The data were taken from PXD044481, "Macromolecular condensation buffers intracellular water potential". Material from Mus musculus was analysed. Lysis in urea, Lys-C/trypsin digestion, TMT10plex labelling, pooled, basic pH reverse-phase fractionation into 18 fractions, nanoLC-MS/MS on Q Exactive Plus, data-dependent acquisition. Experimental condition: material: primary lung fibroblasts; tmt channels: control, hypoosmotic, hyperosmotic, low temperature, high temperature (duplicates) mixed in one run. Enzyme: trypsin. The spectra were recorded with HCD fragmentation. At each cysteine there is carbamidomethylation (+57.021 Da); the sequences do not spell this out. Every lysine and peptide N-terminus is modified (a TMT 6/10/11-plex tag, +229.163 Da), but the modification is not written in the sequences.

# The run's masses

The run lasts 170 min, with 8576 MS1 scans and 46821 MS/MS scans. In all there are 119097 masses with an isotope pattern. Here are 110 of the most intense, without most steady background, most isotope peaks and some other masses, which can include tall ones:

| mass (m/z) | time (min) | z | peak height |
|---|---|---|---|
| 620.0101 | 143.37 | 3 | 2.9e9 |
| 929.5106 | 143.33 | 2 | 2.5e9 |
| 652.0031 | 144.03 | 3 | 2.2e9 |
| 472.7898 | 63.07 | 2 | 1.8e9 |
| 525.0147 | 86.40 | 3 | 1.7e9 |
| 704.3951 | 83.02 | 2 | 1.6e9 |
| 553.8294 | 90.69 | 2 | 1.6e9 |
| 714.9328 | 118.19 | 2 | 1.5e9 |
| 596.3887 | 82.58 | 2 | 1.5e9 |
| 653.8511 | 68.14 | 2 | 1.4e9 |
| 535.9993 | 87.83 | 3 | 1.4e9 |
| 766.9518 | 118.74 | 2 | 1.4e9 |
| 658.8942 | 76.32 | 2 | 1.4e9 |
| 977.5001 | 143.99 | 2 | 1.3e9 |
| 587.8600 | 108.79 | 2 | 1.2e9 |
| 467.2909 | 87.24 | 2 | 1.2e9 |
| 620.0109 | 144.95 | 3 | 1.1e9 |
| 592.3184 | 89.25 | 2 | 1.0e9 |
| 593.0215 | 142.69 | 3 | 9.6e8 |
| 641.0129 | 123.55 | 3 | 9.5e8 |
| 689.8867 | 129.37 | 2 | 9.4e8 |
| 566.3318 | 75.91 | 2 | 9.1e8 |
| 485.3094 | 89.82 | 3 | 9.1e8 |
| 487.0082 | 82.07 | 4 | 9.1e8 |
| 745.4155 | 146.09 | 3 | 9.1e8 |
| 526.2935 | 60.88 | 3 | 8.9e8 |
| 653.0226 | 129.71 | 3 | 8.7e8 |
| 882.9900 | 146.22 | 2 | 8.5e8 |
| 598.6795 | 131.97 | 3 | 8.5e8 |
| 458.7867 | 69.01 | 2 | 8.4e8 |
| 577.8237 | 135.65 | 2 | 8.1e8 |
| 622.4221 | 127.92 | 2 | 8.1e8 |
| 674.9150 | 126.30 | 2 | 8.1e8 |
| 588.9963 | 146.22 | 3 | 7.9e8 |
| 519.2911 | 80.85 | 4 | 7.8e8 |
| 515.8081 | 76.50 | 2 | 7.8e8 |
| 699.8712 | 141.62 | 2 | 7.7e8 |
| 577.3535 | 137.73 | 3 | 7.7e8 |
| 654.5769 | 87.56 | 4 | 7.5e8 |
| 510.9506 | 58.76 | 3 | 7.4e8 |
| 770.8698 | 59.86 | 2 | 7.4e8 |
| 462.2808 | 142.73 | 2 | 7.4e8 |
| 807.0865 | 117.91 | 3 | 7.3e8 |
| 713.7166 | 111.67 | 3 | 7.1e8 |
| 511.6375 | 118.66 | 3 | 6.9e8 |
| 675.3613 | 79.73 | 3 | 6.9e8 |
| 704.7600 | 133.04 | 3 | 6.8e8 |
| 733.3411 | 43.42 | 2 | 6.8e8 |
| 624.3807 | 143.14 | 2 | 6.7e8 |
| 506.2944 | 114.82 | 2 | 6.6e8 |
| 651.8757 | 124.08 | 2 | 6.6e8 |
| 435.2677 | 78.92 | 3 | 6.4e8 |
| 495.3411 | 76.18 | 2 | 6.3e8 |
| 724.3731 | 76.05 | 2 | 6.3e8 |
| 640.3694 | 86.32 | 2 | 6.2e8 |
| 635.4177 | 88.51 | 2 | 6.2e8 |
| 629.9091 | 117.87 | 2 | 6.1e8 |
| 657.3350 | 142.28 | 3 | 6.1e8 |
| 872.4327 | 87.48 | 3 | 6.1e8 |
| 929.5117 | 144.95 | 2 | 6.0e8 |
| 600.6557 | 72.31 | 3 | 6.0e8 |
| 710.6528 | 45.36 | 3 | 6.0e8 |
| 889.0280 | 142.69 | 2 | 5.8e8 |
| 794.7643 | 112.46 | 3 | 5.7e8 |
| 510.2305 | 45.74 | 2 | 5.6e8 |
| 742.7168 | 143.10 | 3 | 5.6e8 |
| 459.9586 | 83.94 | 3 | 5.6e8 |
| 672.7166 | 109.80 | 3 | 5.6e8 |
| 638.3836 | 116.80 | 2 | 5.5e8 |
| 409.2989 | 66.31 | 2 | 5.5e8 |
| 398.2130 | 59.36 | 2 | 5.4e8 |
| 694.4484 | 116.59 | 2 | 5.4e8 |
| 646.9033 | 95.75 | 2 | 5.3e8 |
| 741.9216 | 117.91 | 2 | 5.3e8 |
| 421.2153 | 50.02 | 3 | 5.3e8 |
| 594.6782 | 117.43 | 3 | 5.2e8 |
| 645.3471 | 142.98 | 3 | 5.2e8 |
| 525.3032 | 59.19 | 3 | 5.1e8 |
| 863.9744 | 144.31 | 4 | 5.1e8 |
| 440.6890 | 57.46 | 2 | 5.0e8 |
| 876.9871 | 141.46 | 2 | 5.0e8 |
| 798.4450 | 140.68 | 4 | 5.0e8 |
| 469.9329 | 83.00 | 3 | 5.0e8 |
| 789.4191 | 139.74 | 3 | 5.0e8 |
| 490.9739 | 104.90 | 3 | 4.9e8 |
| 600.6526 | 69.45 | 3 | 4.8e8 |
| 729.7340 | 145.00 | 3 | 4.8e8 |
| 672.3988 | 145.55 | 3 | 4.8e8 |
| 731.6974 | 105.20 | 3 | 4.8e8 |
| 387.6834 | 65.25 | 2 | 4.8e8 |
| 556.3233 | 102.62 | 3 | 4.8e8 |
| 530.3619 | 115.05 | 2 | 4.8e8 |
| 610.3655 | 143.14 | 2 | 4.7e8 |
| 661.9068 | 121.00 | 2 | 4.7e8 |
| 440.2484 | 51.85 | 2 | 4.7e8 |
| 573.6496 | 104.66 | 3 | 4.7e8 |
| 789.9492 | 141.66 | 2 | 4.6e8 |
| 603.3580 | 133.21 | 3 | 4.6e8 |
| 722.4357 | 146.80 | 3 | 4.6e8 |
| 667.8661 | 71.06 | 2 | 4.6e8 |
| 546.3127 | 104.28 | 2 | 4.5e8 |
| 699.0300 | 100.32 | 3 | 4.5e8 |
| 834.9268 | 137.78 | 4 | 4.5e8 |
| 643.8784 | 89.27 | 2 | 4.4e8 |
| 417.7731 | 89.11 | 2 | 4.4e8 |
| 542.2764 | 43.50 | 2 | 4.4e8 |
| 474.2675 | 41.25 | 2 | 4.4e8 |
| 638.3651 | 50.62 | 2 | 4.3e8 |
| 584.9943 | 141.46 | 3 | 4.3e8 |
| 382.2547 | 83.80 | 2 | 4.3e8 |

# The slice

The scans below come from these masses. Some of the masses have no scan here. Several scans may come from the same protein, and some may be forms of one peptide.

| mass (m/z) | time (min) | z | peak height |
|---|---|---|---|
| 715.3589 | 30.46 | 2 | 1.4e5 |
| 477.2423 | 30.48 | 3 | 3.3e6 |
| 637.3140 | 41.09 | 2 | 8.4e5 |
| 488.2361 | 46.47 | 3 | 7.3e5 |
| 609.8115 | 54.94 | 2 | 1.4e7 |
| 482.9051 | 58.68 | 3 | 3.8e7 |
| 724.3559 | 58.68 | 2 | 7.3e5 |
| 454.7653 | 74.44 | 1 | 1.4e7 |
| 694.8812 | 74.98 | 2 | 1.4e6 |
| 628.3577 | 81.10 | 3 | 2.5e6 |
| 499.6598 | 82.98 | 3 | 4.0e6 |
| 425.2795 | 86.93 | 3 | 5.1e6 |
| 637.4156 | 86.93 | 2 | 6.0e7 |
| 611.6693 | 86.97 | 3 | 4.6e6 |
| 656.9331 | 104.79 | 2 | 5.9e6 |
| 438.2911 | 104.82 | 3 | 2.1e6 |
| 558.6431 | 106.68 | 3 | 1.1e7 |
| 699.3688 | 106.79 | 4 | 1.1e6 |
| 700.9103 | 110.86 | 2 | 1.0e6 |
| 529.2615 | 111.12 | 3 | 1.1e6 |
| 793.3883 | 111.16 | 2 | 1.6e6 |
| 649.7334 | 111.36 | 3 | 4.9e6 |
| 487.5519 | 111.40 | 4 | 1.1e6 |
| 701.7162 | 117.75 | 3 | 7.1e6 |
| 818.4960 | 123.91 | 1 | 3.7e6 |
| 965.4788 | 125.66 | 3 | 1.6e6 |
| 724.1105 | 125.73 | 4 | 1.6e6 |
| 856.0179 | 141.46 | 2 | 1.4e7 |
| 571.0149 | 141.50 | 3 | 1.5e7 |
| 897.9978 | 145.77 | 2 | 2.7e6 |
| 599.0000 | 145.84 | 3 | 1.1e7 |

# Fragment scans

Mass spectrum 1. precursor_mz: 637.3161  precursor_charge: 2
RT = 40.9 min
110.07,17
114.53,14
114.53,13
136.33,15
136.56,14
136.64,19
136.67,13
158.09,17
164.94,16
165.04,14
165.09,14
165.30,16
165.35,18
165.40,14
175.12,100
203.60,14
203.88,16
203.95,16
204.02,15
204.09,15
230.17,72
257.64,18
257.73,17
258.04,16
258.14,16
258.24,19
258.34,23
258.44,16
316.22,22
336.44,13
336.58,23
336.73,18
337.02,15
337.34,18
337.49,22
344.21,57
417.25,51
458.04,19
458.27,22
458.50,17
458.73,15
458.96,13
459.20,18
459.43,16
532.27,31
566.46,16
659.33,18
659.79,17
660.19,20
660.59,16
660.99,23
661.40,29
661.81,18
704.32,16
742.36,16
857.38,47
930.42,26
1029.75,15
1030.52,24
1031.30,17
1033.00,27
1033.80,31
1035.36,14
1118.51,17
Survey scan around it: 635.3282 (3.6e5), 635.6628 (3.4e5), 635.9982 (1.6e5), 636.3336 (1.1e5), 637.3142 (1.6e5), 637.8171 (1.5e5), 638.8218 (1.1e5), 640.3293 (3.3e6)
Peptide: NPEGDDLER - 98%
Protein: MORC family CW-type zinc finger protein 4 (Morc4, Q8BMD7)
Fragment assignments: [(158.09, "y1-NH3"), (175.12, "y1"), (230.17, "tag ion"), (257.64, "y4-H2O++"), (316.22, "a1"), (344.21, "b1"), (417.25, "y3"), (532.27, "y4"), (704.32, "y6"), (742.36, "b5"), (857.38, "b6"), (930.42, "y8")]

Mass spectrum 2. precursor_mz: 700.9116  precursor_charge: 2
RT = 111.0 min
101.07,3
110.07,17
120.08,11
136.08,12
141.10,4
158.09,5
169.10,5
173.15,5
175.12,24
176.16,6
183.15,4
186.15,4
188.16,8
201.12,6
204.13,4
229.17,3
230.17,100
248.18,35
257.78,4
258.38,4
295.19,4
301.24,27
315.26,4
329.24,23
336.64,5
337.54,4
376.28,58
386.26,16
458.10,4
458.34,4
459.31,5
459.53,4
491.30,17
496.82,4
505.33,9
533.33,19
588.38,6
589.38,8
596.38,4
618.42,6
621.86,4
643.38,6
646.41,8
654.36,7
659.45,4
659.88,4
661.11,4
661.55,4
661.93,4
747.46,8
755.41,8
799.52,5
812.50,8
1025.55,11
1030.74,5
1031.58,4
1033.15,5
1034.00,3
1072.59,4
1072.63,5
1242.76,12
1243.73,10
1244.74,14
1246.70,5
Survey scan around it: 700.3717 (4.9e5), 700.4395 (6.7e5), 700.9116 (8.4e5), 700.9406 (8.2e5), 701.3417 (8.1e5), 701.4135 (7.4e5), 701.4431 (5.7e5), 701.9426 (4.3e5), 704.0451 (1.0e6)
Peptide: VGFITYN[Deamidated]K - 99%
Protein: SEC24 homolog D, COPII coat complex component (Sec24d, Q6NXL1)
Fragment assignments: [(120.08, "immonium F"), (136.08, "immonium Y"), (230.17, "tag ion"), (301.24, "a1"), (329.24, "b1"), (376.28, "y1"), (386.26, "b2"), (491.30, "y2"), (505.33, "a3"), (533.33, "b3"), (618.42, "a4"), (646.41, "b4"), (654.36, "y3"), (747.46, "b5"), (755.41, "y4"), (1025.55, "b7"), (1072.59, "y7")]

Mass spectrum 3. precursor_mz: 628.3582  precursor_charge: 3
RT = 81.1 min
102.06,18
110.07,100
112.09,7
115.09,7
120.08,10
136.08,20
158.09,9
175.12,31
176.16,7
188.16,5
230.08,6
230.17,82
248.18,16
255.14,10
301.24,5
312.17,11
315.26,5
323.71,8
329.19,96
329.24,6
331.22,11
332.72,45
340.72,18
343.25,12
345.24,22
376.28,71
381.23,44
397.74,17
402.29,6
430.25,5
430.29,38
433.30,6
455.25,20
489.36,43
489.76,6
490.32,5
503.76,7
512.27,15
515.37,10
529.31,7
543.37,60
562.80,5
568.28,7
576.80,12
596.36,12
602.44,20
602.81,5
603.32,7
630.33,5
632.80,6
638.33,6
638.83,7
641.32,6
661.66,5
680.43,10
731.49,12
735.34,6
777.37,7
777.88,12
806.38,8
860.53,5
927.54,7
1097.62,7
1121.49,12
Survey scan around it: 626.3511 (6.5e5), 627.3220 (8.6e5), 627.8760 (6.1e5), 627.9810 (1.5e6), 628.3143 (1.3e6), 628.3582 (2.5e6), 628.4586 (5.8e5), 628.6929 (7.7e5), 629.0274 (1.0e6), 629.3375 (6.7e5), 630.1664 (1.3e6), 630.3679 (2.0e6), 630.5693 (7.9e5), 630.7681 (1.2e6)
Peptide: TVIHNDNEELIK - 99%
Protein: Transcription initiation factor TFIID subunit 1 (Taf1, Q80UV9)
Fragment assignments: [(102.06, "immonium E"), (110.07, "immonium H"), (230.08, "internal ND"), (230.17, "tag ion"), (331.22, "b1"), (340.72, "b4++"), (376.28, "y1"), (397.74, "b5++"), (402.29, "a2"), (430.29, "b2"), (455.25, "b6++"), (489.36, "y2"), (503.76, "b7-NH3++"), (512.27, "b7++"), (515.37, "a3"), (543.37, "b3"), (568.28, "b8-NH3++"), (576.80, "b8++"), (602.44, "y3"), (632.80, "b9-NH3++"), (641.32, "b9++"), (680.43, "b4"), (731.49, "y4"), (860.53, "y5")]
Likely co-fragmented peptide: IFRDGEEAGAYDGPR (3+), giving y1 175.12, y3 329.19, b2 490.32, y7 735.34, y8 806.38, y11 1121.49

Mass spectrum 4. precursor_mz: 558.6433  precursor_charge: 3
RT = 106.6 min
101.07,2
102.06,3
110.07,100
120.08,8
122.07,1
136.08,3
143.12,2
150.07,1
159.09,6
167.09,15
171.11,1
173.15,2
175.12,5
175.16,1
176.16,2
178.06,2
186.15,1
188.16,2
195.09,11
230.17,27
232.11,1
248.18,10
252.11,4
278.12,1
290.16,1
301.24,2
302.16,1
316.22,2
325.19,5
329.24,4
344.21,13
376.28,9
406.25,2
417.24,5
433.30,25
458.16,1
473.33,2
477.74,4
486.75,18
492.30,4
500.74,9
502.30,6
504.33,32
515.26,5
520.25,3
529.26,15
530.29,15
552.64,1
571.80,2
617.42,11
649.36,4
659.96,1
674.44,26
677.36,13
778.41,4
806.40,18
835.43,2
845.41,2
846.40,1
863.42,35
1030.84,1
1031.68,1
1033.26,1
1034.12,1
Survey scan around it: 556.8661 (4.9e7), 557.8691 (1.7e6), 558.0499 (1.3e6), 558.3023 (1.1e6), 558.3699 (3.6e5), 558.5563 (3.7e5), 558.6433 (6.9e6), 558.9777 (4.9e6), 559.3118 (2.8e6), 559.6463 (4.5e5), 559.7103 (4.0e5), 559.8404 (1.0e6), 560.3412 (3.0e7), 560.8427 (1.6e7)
Peptide: NWFEGHGLAGK - 99%
Protein: Protein unc-45 homolog A (Unc45a, Q99KD5)
Fragment assignments: [(102.06, "immonium E"), (110.07, "immonium H"), (120.08, "immonium F"), (143.12, "internal GL-CO"), (159.09, "immonium W"), (167.09, "internal GH-CO"), (171.11, "internal GL"), (195.09, "internal GH"), (230.17, "tag ion"), (252.11, "internal GHG"), (316.22, "a1"), (344.21, "b1"), (376.28, "y1"), (406.25, "y6++"), (433.30, "y2"), (500.74, "b6++"), (502.30, "a2"), (504.33, "y3"), (520.25, "b7-H2O++"), (529.26, "b7++"), (530.29, "b2"), (552.64, "precursor-H2O+++"), (617.42, "y4"), (649.36, "a3"), (674.44, "y5"), (677.36, "b3"), (778.41, "a4"), (806.40, "b4"), (835.43, "a5"), (845.41, "b5-H2O"), (846.40, "b5-NH3"), (863.42, "b5")]

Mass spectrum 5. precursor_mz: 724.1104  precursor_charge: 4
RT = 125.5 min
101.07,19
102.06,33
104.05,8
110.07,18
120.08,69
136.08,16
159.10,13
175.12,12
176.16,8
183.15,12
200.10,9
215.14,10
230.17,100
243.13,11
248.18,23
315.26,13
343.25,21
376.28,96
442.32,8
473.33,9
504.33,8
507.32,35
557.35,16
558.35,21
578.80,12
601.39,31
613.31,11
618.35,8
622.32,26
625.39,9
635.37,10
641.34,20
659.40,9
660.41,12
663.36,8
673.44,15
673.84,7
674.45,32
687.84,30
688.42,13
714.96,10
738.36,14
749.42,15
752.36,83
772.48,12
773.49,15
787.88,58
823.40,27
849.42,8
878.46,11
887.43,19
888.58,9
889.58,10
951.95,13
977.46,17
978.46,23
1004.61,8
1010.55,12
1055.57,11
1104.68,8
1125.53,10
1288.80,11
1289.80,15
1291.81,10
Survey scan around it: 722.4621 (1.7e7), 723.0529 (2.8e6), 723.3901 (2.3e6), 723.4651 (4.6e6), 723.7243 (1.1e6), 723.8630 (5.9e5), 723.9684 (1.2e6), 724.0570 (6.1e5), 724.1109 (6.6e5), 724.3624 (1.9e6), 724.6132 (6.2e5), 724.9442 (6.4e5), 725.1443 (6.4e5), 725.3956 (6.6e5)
Peptide: CRPSLPSESMEAAQELENQMK - 99%
Protein: Transmembrane protein 120A (Tmem120a, Q8C1E7)
Fragment assignments: [(101.07, "immonium Q"), (102.06, "immonium E"), (104.05, "immonium M"), (230.17, "tag ion"), (376.28, "y1"), (507.32, "y2"), (578.80, "b8++"), (613.31, "b9-H2O++"), (618.35, "y3-NH3"), (622.32, "b9++"), (635.37, "y3"), (687.84, "b10++"), (749.42, "y4"), (752.36, "b11++"), (787.88, "b12++"), (823.40, "b13++"), (878.46, "y5"), (887.43, "b14++"), (951.95, "b15++"), (977.46, "y15++")]

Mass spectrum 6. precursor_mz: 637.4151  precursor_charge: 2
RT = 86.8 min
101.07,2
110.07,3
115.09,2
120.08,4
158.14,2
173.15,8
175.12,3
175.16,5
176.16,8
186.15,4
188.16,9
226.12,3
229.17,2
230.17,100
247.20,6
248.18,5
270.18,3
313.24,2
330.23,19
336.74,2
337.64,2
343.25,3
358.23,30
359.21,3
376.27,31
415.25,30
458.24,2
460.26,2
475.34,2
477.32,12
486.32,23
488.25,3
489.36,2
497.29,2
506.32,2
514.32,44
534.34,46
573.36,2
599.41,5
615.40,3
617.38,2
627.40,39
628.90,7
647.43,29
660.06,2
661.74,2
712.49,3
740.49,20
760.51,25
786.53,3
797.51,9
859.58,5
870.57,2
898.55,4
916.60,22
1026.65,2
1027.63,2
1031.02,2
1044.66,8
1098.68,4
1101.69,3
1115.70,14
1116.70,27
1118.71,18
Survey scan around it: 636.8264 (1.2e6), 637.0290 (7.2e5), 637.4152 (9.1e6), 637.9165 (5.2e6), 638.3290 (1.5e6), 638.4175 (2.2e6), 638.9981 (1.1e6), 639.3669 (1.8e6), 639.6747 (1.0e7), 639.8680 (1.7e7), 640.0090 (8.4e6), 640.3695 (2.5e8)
Peptide: QGVLLGTK - 99%
Protein: Disabled homolog 2 (Dab2, P98078)
Fragment assignments: [(101.07, "immonium Q"), (230.17, "tag ion"), (270.18, "internal GVL"), (330.23, "a1"), (358.23, "b1"), (376.27, "y1"), (415.25, "b2"), (477.32, "y2"), (486.32, "a3"), (497.29, "b3-NH3"), (514.32, "b3"), (534.34, "y3"), (599.41, "a4"), (627.40, "b4"), (628.90, "precursor-NH3++"), (647.43, "y4"), (712.49, "a5"), (740.49, "b5"), (760.51, "y5"), (797.51, "b6"), (859.58, "y6"), (898.55, "b7"), (916.60, "y7")]

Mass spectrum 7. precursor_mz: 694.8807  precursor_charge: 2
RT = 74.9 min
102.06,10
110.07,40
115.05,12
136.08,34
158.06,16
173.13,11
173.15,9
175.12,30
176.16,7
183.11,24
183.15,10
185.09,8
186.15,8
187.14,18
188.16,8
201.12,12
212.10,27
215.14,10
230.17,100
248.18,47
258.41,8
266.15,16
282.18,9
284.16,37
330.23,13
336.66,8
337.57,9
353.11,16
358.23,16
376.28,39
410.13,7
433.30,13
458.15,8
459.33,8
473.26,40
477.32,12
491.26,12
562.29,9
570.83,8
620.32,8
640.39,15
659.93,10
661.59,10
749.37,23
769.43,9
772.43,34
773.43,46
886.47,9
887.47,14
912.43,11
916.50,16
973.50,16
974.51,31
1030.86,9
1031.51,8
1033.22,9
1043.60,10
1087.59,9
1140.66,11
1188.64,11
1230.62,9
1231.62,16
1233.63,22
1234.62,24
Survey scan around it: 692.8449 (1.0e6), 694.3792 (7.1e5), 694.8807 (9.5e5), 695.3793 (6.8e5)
Peptide: QDFEYTK - 90%
Protein: MORC family CW-type zinc finger protein 4 (Morc4, Q8BMD7)
Fragment assignments: [(102.06, "immonium E"), (136.08, "immonium Y"), (230.17, "tag ion"), (330.23, "a1"), (358.23, "b1"), (376.28, "y1"), (473.26, "b2"), (477.32, "y2"), (620.32, "b3"), (640.39, "y3"), (749.37, "b4"), (769.43, "y4"), (912.43, "b5"), (916.50, "y5")]

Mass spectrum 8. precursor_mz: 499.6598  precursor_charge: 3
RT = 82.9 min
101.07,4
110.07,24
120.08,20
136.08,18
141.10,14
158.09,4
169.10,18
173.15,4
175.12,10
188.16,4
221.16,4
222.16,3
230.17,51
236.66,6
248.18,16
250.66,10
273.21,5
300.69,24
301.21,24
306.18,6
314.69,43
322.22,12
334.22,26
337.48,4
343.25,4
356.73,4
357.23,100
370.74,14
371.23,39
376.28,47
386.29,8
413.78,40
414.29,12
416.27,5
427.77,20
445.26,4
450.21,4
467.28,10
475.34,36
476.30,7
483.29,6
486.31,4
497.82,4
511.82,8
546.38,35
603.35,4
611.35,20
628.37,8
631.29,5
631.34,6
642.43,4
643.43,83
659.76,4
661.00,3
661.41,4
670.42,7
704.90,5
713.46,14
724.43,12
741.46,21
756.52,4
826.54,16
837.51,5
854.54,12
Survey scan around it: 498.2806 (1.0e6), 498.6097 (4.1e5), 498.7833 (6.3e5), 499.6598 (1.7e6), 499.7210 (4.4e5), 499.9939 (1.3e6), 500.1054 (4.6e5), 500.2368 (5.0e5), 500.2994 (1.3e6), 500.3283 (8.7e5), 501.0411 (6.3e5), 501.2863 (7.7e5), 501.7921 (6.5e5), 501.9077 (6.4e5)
Peptide: RNQLLPAVK - 99%
Protein: CCR4-NOT transcription complex subunit 10 (Cnot10, Q8BH15)
Fragment assignments: [(101.07, "immonium Q"), (141.10, "internal PA-CO"), (169.10, "internal PA"), (230.17, "tag ion"), (250.66, "b2++"), (306.18, "b3-NH3++"), (314.69, "b3++"), (322.22, "y4++"), (371.23, "b4++"), (376.28, "y1"), (427.77, "b5++"), (475.34, "y2"), (476.30, "b6++"), (483.29, "b2-NH3"), (511.82, "b7++"), (546.38, "y3"), (611.35, "b3-NH3"), (628.37, "b3"), (643.43, "y4"), (713.46, "a4"), (724.43, "b4-NH3"), (741.46, "b4"), (756.52, "y5"), (826.54, "a5"), (837.51, "b5-NH3"), (854.54, "b5")]

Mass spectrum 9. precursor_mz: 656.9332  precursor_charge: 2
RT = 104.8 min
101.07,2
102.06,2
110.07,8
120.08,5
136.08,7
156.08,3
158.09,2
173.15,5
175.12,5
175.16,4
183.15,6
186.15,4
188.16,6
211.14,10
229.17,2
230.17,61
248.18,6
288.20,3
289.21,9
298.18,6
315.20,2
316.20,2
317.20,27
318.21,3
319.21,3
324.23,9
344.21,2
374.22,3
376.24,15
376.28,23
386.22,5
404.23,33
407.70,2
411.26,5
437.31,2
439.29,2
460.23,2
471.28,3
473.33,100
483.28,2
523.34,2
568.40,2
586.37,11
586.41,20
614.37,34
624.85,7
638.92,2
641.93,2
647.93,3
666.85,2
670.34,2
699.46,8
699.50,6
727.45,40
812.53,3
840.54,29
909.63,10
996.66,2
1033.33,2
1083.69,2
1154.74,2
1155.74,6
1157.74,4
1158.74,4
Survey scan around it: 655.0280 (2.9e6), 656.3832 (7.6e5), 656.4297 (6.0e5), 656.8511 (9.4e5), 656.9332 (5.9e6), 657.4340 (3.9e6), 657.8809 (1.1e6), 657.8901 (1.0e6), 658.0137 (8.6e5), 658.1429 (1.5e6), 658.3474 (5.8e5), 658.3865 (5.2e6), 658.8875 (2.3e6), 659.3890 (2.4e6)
Peptide: SSPIILPK - 99%
Protein: Cyclin-dependent kinase 12 (Cdk12, Q14AX6)
Fragment assignments: [(183.15, "internal PI-CO"), (211.14, "internal PI"), (230.17, "tag ion"), (289.21, "a1"), (298.18, "internal SPI"), (317.20, "b1"), (324.23, "internal PII"), (376.24, "a2"), (376.28, "y1"), (386.22, "b2-H2O"), (404.23, "b2"), (411.26, "internal SPII"), (437.31, "internal PIIL"), (473.33, "y2"), (483.28, "b3-H2O"), (568.40, "y3-H2O"), (586.37, "a4"), (586.41, "y3"), (614.37, "b4"), (647.93, "precursor-H2O++"), (699.46, "a5"), (699.50, "y4"), (727.45, "b5"), (840.54, "b6"), (909.63, "y6"), (996.66, "y7")]

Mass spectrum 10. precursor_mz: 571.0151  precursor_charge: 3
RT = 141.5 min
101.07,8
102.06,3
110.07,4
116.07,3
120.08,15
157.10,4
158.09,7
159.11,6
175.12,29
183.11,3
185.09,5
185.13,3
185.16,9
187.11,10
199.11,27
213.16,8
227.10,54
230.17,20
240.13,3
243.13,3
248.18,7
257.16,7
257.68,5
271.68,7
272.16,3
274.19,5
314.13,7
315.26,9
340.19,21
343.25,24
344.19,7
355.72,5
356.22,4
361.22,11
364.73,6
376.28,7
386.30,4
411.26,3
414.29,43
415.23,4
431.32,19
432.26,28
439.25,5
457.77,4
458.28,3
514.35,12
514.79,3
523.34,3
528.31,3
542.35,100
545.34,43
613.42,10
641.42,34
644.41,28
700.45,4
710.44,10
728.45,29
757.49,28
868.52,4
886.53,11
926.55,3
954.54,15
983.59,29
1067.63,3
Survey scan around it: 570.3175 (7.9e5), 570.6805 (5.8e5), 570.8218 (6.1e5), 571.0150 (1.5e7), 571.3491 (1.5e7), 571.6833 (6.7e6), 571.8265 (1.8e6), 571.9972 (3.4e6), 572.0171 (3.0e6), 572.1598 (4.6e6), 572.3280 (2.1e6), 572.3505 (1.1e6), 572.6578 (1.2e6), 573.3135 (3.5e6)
Peptide: LAQVSPELVLASVR - 99%
Protein: Exportin-T (Xpot, Q9CRT8)
Fragment assignments: [(101.07, "immonium Q"), (102.06, "immonium E"), (157.10, "internal SP-CO"), (158.09, "y1-NH3"), (159.11, "internal VS-CO"), (175.12, "y1"), (185.09, "internal SP"), (185.13, "internal LA"), (185.16, "internal LV-CO"), (187.11, "internal VS"), (199.11, "internal PE-CO"), (213.16, "internal LV"), (227.10, "internal PE"), (230.17, "tag ion"), (243.13, "internal EL"), (257.16, "y2-NH3"), (272.16, "internal LAS"), (274.19, "y2"), (314.13, "internal SPE"), (315.26, "a1"), (340.19, "internal PEL"), (343.25, "b1"), (344.19, "y3-NH3"), (361.22, "y3"), (386.30, "a2"), (414.29, "b2"), (415.23, "y4-NH3"), (432.26, "y4"), (439.25, "internal PELV"), (514.35, "a3"), (528.31, "y5-NH3"), (542.35, "b3"), (545.34, "y5"), (613.42, "a4"), (641.42, "b4"), (644.41, "y6"), (700.45, "a5"), (710.44, "b5-H2O"), (728.45, "b5"), (757.49, "y7"), (868.52, "y8-H2O"), (886.53, "y8"), (926.55, "a7"), (954.54, "b7"), (983.59, "y9"), (1067.63, "b8")]

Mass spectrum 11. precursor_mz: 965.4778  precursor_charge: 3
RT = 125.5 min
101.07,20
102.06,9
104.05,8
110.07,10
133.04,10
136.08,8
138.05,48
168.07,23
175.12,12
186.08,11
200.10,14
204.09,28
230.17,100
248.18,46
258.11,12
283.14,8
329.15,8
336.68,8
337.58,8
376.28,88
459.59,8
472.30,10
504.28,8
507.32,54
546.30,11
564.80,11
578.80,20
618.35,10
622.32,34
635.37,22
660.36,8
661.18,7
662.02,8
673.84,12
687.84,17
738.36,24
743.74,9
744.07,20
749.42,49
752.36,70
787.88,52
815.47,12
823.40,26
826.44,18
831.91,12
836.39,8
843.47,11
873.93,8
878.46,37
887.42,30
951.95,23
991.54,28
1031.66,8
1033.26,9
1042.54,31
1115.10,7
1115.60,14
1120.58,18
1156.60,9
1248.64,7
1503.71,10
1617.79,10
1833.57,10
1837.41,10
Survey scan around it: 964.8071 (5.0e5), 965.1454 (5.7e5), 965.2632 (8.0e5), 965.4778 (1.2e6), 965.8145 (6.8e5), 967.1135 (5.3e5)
Peptide: CRPSLPSESMEAAQELENQMK via the M+1 peak - 99%
Protein: Transmembrane protein 120A (Tmem120a, Q8C1E7)
Fragment assignments: [(101.07, "immonium Q"), (102.06, "immonium E"), (104.05, "immonium M"), (133.04, "immonium C(cam)"), (200.10, "internal AQ"), (230.17, "tag ion"), (258.11, "internal QE"), (329.15, "internal AQE"), (376.28, "y1"), (507.32, "y2"), (546.30, "b2"), (578.80, "b8++"), (618.35, "y3-NH3"), (622.32, "b9++"), (635.37, "y3"), (687.84, "b10++"), (749.42, "y4"), (752.36, "b11++"), (787.88, "b12++"), (815.47, "a5"), (823.40, "b13++"), (826.44, "b5-NH3"), (843.47, "b5"), (878.46, "y5"), (887.42, "b14++"), (951.95, "b15++"), (991.54, "y6"), (1120.58, "y7"), (1156.60, "b8"), (1248.64, "y8"), (1503.71, "b11")]

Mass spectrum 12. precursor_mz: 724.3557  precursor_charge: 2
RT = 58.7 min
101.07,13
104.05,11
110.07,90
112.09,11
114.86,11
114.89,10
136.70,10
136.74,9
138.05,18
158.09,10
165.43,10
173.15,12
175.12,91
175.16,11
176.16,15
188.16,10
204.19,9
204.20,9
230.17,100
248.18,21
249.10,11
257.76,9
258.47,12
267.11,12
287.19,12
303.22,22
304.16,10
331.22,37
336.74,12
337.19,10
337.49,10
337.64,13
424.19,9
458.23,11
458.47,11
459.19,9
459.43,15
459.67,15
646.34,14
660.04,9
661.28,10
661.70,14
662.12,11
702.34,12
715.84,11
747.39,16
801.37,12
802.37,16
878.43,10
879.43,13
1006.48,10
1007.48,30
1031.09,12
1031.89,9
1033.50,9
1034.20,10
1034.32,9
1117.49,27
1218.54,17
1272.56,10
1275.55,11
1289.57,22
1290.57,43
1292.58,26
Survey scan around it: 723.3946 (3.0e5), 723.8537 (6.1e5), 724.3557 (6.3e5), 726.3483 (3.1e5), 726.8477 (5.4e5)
Peptide: TWETMQHER via the M+1 peak - 99%
Protein: Gasdermin-D (Gsdmd, Q9D8T2)
Fragment assignments: [(101.07, "immonium Q"), (104.05, "immonium M"), (110.07, "immonium H"), (112.09, "immonium R-NH3"), (158.09, "y1-NH3"), (175.12, "y1"), (230.17, "tag ion"), (303.22, "a1"), (304.16, "y2"), (331.22, "b1"), (424.19, "y3-NH3"), (646.34, "b3"), (747.39, "b4"), (801.37, "y6"), (802.37, "y6 isotope"), (878.43, "b5"), (879.43, "b5 isotope"), (1006.48, "b6"), (1007.48, "b6 isotope")]

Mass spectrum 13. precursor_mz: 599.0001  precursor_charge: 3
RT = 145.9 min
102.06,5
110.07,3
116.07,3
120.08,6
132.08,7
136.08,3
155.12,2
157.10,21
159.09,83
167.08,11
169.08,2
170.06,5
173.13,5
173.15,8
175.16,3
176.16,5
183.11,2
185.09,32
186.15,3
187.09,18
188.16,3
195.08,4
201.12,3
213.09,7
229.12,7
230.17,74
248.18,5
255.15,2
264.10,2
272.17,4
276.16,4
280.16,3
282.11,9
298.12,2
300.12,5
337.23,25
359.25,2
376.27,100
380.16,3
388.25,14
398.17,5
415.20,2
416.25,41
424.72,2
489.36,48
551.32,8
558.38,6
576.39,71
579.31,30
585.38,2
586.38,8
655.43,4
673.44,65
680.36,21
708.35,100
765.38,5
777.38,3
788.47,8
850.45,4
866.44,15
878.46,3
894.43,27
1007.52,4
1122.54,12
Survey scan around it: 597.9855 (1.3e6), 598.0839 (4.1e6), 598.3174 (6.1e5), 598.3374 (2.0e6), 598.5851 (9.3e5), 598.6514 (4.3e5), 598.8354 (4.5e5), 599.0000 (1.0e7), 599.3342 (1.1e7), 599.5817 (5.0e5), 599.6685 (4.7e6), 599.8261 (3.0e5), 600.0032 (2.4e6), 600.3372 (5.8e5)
Peptide: WYEWLDPSIK - 99%
Protein: Cell division cycle 5-like protein (Cdc5l, Q6A068)
Fragment assignments: [(102.06, "immonium E"), (136.08, "immonium Y"), (157.10, "internal PS-CO"), (159.09, "immonium W"), (167.08, "internal PS-H2O"), (173.13, "internal SI-CO"), (183.11, "internal SI-H2O"), (185.09, "internal PS"), (201.12, "internal SI"), (213.09, "internal DP"), (229.12, "internal LD"), (230.17, "tag ion"), (282.11, "internal DPS-H2O"), (300.12, "internal DPS"), (337.23, "y4++"), (359.25, "y1-NH3"), (376.27, "y1"), (388.25, "a1"), (415.20, "internal WLD"), (416.25, "b1"), (489.36, "y2"), (551.32, "a2"), (558.38, "y3-H2O"), (576.39, "y3"), (579.31, "b2"), (655.43, "y4-H2O"), (673.44, "y4"), (680.36, "a3"), (708.35, "b3"), (788.47, "y5"), (866.44, "a4"), (894.43, "b4"), (1007.52, "b5"), (1122.54, "b6")]

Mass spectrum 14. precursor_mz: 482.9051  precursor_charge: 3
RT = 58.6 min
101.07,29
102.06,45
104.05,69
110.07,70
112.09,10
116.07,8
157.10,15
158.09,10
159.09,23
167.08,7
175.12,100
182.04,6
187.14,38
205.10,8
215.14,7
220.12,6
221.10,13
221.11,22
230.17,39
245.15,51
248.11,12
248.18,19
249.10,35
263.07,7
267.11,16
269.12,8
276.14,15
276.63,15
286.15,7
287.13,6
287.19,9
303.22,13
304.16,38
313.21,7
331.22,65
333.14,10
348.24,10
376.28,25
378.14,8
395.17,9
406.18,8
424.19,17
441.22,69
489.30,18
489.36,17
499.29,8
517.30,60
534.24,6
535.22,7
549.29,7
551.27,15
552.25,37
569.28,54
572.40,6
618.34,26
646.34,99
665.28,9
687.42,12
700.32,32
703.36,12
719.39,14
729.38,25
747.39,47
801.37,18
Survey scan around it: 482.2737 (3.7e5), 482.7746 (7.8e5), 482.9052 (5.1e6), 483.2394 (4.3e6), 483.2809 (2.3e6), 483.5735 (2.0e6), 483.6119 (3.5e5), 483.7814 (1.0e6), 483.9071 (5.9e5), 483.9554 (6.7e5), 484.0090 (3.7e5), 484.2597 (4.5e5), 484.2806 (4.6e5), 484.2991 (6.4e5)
Peptide: TWETMQHER - 99%
Protein: Gasdermin-D (Gsdmd, Q9D8T2)
Fragment assignments: [(101.07, "immonium Q"), (102.06, "immonium E"), (104.05, "immonium M"), (110.07, "immonium H"), (112.09, "immonium R-NH3"), (158.09, "y1-NH3"), (159.09, "immonium W"), (175.12, "y1"), (221.11, "y3++"), (230.17, "tag ion"), (249.10, "internal HE-H2O"), (267.11, "internal HE"), (276.14, "y4-H2O++"), (276.63, "y4-NH3++"), (286.15, "y2-H2O"), (287.13, "y2-NH3"), (303.22, "a1"), (304.16, "y2"), (331.22, "b1"), (395.17, "internal QHE"), (424.19, "y3-NH3"), (441.22, "y3"), (489.30, "a2"), (499.29, "b2-H2O"), (517.30, "b2"), (551.27, "y4-H2O"), (552.25, "y4-NH3"), (569.28, "y4"), (618.34, "a3"), (646.34, "b3"), (700.32, "y5"), (719.39, "a4"), (729.38, "b4-H2O"), (747.39, "b4"), (801.37, "y6")]

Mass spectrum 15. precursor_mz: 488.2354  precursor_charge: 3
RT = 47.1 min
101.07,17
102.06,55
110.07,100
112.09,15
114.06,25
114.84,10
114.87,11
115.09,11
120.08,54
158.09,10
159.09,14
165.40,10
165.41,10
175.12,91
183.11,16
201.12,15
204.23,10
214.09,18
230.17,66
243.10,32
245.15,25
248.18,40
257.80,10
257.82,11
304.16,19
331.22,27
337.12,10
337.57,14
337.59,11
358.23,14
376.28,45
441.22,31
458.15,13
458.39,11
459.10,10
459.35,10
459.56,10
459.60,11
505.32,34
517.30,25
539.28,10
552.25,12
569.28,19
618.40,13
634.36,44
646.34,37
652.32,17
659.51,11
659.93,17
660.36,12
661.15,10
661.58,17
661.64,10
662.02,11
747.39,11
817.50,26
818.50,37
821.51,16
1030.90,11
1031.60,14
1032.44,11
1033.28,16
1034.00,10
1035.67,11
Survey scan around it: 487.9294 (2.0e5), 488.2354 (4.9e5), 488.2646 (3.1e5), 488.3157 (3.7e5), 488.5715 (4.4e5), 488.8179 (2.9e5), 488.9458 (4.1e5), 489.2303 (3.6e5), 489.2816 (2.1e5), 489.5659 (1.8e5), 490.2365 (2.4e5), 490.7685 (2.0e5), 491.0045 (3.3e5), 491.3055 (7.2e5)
Against scan 14, this peptide measures about 15.99 Da heavier. Recurring here: scan 14's b1, b2, b3, b4, y1, y2, y3 and y4.
Peptide: TWETM[Oxidation]QHER - 99%
Protein: Gasdermin-D (Gsdmd, Q9D8T2)
Fragment assignments: [(101.07, "immonium Q"), (102.06, "immonium E"), (110.07, "immonium H"), (112.09, "immonium R-NH3"), (158.09, "y1-NH3"), (159.09, "immonium W"), (175.12, "y1"), (230.17, "tag ion"), (304.16, "y2"), (331.22, "b1"), (441.22, "y3"), (517.30, "b2"), (552.25, "y4-NH3"), (569.28, "y4"), (646.34, "b3"), (652.32, "y5-CH4SO"), (747.39, "b4")]

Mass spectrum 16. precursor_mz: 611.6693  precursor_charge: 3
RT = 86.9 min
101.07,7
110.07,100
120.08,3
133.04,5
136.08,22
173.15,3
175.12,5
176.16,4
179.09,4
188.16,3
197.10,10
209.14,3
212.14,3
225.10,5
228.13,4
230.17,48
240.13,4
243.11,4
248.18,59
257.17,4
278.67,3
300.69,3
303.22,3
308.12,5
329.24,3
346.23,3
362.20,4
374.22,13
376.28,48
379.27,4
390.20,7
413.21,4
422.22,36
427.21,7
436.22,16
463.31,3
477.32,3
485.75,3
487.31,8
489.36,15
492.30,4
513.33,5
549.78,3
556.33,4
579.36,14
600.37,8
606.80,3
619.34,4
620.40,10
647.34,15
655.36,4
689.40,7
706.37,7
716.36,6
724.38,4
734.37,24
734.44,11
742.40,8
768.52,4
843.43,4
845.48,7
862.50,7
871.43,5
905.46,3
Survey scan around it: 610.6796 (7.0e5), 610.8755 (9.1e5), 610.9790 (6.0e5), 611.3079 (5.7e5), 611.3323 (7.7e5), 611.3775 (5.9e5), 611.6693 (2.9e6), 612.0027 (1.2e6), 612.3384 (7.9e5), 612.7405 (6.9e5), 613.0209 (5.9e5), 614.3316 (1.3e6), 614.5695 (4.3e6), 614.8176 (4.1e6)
Peptide: VYYSYSQISHK - 99%
Protein: Tuftelin-interacting protein 11 (Tfip11, Q9ERA6)
Fragment assignments: [(101.07, "immonium Q"), (110.07, "immonium H"), (136.08, "immonium Y"), (230.17, "tag ion"), (257.17, "y2++"), (300.69, "y3++"), (329.24, "b1"), (376.28, "y1"), (492.30, "b2"), (513.33, "y2"), (600.37, "y3"), (655.36, "b3"), (724.38, "b4-H2O"), (742.40, "b4"), (905.46, "b5")]

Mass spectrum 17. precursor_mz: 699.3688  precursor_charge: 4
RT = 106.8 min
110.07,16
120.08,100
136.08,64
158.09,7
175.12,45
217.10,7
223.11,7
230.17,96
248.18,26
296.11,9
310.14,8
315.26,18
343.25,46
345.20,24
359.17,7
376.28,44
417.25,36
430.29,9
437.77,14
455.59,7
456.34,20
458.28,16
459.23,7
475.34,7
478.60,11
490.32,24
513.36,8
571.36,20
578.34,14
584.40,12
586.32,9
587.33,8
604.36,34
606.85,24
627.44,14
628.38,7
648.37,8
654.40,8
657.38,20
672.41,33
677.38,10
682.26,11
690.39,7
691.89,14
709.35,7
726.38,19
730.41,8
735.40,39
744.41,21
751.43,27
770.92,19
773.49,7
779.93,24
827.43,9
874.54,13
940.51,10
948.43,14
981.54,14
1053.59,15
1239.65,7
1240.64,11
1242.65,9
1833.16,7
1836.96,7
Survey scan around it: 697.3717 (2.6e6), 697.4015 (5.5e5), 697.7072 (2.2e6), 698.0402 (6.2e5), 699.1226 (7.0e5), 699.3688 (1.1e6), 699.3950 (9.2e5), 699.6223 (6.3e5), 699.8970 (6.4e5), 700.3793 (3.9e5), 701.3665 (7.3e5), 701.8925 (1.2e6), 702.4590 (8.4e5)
Peptide: KGETPPSGTSSAFSSYFNNK via the M+1 peak - 99%
Protein: Disabled homolog 2 (Dab2, P98078)
Fragment assignments: [(120.08, "immonium F"), (136.08, "immonium Y"), (230.17, "tag ion"), (376.28, "y1"), (437.77, "b4++"), (490.32, "y2"), (578.34, "b7++"), (587.33, "y3-NH3"), (604.36, "y3"), (606.85, "b8++"), (648.37, "b9-H2O++"), (657.38, "b9++"), (691.89, "b10-H2O++"), (735.40, "b11-H2O++"), (744.41, "b11++"), (751.43, "y4"), (770.92, "b12-H2O++"), (773.49, "b3"), (779.93, "b12++"), (874.54, "b4")]

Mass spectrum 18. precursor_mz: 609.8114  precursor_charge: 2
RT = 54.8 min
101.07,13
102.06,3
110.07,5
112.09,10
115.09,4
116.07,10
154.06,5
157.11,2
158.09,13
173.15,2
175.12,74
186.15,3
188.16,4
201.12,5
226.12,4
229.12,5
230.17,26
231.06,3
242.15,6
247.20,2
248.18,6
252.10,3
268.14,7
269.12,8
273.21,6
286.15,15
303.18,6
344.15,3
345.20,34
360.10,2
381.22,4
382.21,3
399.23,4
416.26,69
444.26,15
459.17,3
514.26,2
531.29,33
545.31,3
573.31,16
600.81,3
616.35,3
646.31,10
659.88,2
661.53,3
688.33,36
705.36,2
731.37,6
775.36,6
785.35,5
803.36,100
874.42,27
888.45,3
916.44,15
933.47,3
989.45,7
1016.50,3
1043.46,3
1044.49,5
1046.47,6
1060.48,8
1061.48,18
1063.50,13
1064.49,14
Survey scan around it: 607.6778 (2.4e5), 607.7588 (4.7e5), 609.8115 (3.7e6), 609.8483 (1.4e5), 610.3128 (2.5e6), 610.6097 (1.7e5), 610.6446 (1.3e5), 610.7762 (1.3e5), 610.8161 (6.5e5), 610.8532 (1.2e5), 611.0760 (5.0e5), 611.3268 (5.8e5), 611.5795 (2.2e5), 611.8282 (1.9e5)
Peptide: DVEDDLQR - 99%
Protein: N-alpha-acetyltransferase 35, NatC auxiliary subunit (Naa35, Q6PHQ8)
Fragment assignments: [(101.07, "immonium Q"), (102.06, "immonium E"), (112.09, "immonium R-NH3"), (157.11, "y1-H2O"), (158.09, "y1-NH3"), (175.12, "y1"), (201.12, "internal VE-CO"), (229.12, "internal VE"), (230.17, "tag ion"), (231.06, "internal DD"), (242.15, "internal LQ"), (286.15, "y2-NH3"), (303.18, "y2"), (344.15, "internal VED"), (345.20, "b1"), (360.10, "internal EDD"), (399.23, "y3-NH3"), (416.26, "y3"), (444.26, "b2"), (459.17, "internal VEDD"), (514.26, "y4-NH3"), (531.29, "y4"), (545.31, "a3"), (573.31, "b3"), (600.81, "precursor-H2O++"), (646.31, "y5"), (688.33, "b4"), (775.36, "y6"), (785.35, "b5-H2O"), (803.36, "b5"), (874.42, "y7"), (888.45, "a6"), (916.44, "b6"), (1016.50, "a7"), (1044.49, "b7")]

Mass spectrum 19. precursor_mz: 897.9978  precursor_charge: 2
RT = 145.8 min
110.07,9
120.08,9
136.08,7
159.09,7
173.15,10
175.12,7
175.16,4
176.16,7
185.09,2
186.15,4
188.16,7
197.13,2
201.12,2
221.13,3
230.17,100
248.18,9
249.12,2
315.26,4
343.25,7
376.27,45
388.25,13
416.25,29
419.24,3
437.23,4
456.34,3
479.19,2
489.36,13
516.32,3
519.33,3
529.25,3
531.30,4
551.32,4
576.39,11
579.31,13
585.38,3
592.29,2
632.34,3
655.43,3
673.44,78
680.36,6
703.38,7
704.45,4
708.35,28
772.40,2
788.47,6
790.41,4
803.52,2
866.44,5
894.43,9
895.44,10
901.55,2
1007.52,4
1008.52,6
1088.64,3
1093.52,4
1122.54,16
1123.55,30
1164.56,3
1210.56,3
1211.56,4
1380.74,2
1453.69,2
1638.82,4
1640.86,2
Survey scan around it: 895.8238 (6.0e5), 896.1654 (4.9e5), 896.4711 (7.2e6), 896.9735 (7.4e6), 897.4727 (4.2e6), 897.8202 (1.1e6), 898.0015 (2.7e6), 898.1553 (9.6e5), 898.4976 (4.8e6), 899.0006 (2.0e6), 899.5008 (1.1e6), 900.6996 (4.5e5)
Same neutral mass as scan 13, at another charge and at about the same time. Shared peaks include scan 13's b4, b5, b6, y1, y2, y3, y4 and y5.
Peptide: WYEWLDPSIK - 99%
Protein: Cell division cycle 5-like protein (Cdc5l, Q6A068)
Fragment assignments: [(136.08, "immonium Y"), (159.09, "immonium W"), (185.09, "internal PS"), (201.12, "internal SI"), (230.17, "tag ion"), (376.27, "y1"), (388.25, "a1"), (416.25, "b1"), (479.19, "internal YEW"), (489.36, "y2"), (551.32, "a2"), (576.39, "y3"), (579.31, "b2"), (655.43, "y4-H2O"), (673.44, "y4"), (680.36, "a3"), (708.35, "b3"), (788.47, "y5"), (866.44, "a4"), (894.43, "b4"), (895.44, "b4 isotope"), (901.55, "y6"), (1007.52, "b5"), (1122.54, "b6")]

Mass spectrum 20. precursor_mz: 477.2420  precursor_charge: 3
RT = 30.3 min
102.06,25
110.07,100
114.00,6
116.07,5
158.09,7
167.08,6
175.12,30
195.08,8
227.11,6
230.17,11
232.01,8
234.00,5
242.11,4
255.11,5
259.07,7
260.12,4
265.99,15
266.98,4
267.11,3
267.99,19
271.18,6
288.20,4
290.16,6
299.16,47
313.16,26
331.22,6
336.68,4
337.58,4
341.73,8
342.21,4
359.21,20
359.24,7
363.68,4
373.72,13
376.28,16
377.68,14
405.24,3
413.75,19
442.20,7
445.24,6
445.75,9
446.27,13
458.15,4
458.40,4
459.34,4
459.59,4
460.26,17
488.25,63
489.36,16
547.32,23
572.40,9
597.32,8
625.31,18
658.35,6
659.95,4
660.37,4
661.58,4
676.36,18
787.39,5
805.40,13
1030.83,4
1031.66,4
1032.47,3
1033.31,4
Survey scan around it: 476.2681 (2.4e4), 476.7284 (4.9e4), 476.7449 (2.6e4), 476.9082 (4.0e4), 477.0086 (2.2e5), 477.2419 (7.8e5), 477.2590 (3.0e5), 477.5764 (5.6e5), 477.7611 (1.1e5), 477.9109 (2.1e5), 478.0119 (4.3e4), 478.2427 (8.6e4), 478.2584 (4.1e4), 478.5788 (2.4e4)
Peptide: EEHEETSAIR - 99%
Protein: SEC24 homolog D, COPII coat complex component (Sec24d, Q6NXL1)
Fragment assignments: [(102.06, "immonium E"), (110.07, "immonium H"), (158.09, "y1-NH3"), (175.12, "y1"), (230.17, "tag ion"), (242.11, "internal TSA-H2O"), (260.12, "internal TSA"), (267.11, "internal EH"), (271.18, "y2-NH3"), (288.20, "y2"), (313.16, "b3++"), (331.22, "a1"), (342.21, "y3-NH3"), (359.21, "b1"), (359.24, "y3"), (377.68, "b4++"), (442.20, "b5++"), (446.27, "y4"), (460.26, "a2"), (488.25, "b2"), (547.32, "y5"), (597.32, "a3"), (625.31, "b3"), (658.35, "y6-H2O"), (676.36, "y6"), (787.39, "y7-H2O"), (805.40, "y7")]

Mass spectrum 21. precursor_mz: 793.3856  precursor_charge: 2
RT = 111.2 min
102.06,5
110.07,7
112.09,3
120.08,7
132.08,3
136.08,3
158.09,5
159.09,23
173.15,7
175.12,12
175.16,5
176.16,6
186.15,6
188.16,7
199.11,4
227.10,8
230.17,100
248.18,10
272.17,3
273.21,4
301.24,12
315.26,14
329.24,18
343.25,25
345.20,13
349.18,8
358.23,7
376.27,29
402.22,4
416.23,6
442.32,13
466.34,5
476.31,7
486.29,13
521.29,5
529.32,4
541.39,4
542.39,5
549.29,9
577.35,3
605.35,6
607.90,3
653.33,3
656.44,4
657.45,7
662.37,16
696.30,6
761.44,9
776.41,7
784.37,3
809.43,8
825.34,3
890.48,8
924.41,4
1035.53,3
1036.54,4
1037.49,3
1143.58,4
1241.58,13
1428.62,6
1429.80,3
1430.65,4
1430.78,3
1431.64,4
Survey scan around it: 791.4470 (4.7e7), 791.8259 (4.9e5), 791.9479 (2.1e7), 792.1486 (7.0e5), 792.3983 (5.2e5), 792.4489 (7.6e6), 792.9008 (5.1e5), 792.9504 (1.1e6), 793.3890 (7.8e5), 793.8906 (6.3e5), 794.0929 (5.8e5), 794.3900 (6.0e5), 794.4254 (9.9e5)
Peptide: DGFLVEMSESSR - 99%
Protein: Active breakpoint cluster region-related protein (Abr, Q5SSL4)
Fragment assignments: [(102.06, "immonium E"), (112.09, "immonium R-NH3"), (120.08, "immonium F"), (158.09, "y1-NH3"), (175.12, "y1"), (230.17, "tag ion"), (345.20, "b1"), (349.18, "y3"), (402.22, "b2"), (521.29, "a3"), (549.29, "b3"), (662.37, "b4"), (696.30, "y6"), (761.44, "b5"), (825.34, "y7"), (890.48, "b6"), (924.41, "y8"), (1037.49, "y9"), (1241.58, "y11")]

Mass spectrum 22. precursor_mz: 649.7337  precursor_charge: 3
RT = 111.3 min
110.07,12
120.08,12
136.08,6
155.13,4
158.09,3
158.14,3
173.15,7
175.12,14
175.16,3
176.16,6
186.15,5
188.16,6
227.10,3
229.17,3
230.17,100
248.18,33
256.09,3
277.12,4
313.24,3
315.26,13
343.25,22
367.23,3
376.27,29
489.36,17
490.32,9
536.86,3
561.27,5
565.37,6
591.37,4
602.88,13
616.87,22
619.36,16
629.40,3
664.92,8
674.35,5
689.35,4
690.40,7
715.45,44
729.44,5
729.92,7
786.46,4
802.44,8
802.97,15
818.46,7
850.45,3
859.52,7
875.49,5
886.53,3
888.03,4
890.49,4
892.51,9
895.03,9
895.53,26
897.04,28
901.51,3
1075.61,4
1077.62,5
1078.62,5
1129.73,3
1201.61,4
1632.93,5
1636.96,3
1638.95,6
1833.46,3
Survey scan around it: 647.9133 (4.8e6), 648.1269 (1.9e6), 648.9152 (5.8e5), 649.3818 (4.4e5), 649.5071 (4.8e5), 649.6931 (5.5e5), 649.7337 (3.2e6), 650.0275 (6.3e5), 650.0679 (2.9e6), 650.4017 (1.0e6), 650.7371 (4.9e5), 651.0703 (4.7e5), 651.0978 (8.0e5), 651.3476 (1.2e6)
Peptide: LFEAQGKPELK - 99%
Protein: p53 and DNA damage-regulated protein 1 (Pdrg1, P59048)
Fragment assignments: [(120.08, "immonium F"), (227.10, "internal PE"), (230.17, "tag ion"), (277.12, "internal FE"), (315.26, "a1"), (343.25, "b1"), (376.27, "y1"), (489.36, "y2"), (490.32, "b2"), (536.86, "y5++"), (565.37, "y6++"), (591.37, "a3"), (616.87, "b7++"), (619.36, "b3"), (629.40, "y7++"), (664.92, "y8++"), (690.40, "b4"), (715.45, "y4"), (729.44, "y9++"), (729.92, "b9++"), (786.46, "b10++"), (802.97, "y10++"), (818.46, "b5"), (875.49, "b6"), (1129.73, "y6")]

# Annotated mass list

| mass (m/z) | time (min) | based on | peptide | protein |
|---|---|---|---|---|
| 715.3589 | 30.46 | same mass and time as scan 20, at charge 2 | EEHEETSAIR | Sec24d |
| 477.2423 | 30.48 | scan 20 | EEHEETSAIR | Sec24d |
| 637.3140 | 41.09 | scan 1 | NPEGDDLER | Morc4 |
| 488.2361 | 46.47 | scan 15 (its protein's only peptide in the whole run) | TWETM[Oxidation]QHER | Gsdmd (rests on one peptide) |
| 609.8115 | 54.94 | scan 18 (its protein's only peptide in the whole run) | DVEDDLQR | Naa35 (rests on one peptide) |
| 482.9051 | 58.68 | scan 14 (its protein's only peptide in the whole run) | TWETMQHER | Gsdmd (rests on one peptide) |
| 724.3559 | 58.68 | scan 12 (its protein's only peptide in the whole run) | TWETMQHER via the M+1 peak | Gsdmd (rests on one peptide) |
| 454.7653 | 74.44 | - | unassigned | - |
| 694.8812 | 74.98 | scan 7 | QDFEYTK | Morc4 |
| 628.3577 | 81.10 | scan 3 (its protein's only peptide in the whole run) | TVIHNDNEELIK | Taf1 (rests on one peptide) |
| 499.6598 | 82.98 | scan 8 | RNQLLPAVK | Cnot10 |
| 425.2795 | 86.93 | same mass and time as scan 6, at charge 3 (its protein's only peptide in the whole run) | QGVLLGTK | Dab2 (rests on one peptide) |
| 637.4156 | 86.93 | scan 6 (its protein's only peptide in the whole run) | QGVLLGTK | Dab2 (rests on one peptide) |
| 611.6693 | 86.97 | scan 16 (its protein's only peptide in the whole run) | VYYSYSQISHK | Tfip11 (rests on one peptide) |
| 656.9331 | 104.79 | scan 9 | SSPIILPK | Cdk12 |
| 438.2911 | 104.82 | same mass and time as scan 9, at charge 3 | SSPIILPK | Cdk12 |
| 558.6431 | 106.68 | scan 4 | NWFEGHGLAGK | Unc45a |
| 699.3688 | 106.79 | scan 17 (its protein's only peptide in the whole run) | KGETPPSGTSSAFSSYFNNK via the M+1 peak | Dab2 (rests on one peptide) |
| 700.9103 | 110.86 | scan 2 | VGFITYN[Deamidated]K | Sec24d |
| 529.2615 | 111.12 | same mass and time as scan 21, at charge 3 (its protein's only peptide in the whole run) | DGFLVEMSESSR | Abr (rests on one peptide) |
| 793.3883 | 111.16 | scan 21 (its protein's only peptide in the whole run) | DGFLVEMSESSR | Abr (rests on one peptide) |
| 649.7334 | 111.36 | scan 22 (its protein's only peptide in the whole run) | LFEAQGKPELK | Pdrg1 (rests on one peptide) |
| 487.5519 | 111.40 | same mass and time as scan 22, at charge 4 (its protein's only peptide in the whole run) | LFEAQGKPELK | Pdrg1 (rests on one peptide) |
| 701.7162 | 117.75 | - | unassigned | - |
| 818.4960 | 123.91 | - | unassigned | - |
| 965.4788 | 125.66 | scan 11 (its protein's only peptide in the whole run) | CRPSLPSESMEAAQELENQMK via the M+1 peak | Tmem120a (rests on one peptide) |
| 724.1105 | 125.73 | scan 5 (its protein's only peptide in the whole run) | CRPSLPSESMEAAQELENQMK | Tmem120a (rests on one peptide) |
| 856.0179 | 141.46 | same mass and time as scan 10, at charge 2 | LAQVSPELVLASVR | Xpot |
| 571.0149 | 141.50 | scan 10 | LAQVSPELVLASVR | Xpot |
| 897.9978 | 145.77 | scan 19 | WYEWLDPSIK | Cdc5l |
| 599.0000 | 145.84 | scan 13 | WYEWLDPSIK | Cdc5l |

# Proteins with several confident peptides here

- Scans 1 and 7: 2 peptides of MORC family CW-type zinc finger protein 4 (Morc4, Q8BMD7). These scans cover residues 377-383 and 870-878 of its 928 residues.
- Scans 2 and 20: 2 peptides of SEC24 homolog D, COPII coat complex component (Sec24d, Q6NXL1). These scans cover residues 475-492 of its 1032 residues.
- Scans 6 and 17: 2 peptides of Disabled homolog 2 (Dab2, P98078). These scans cover residues 668-687 and 719-726 of its 766 residues.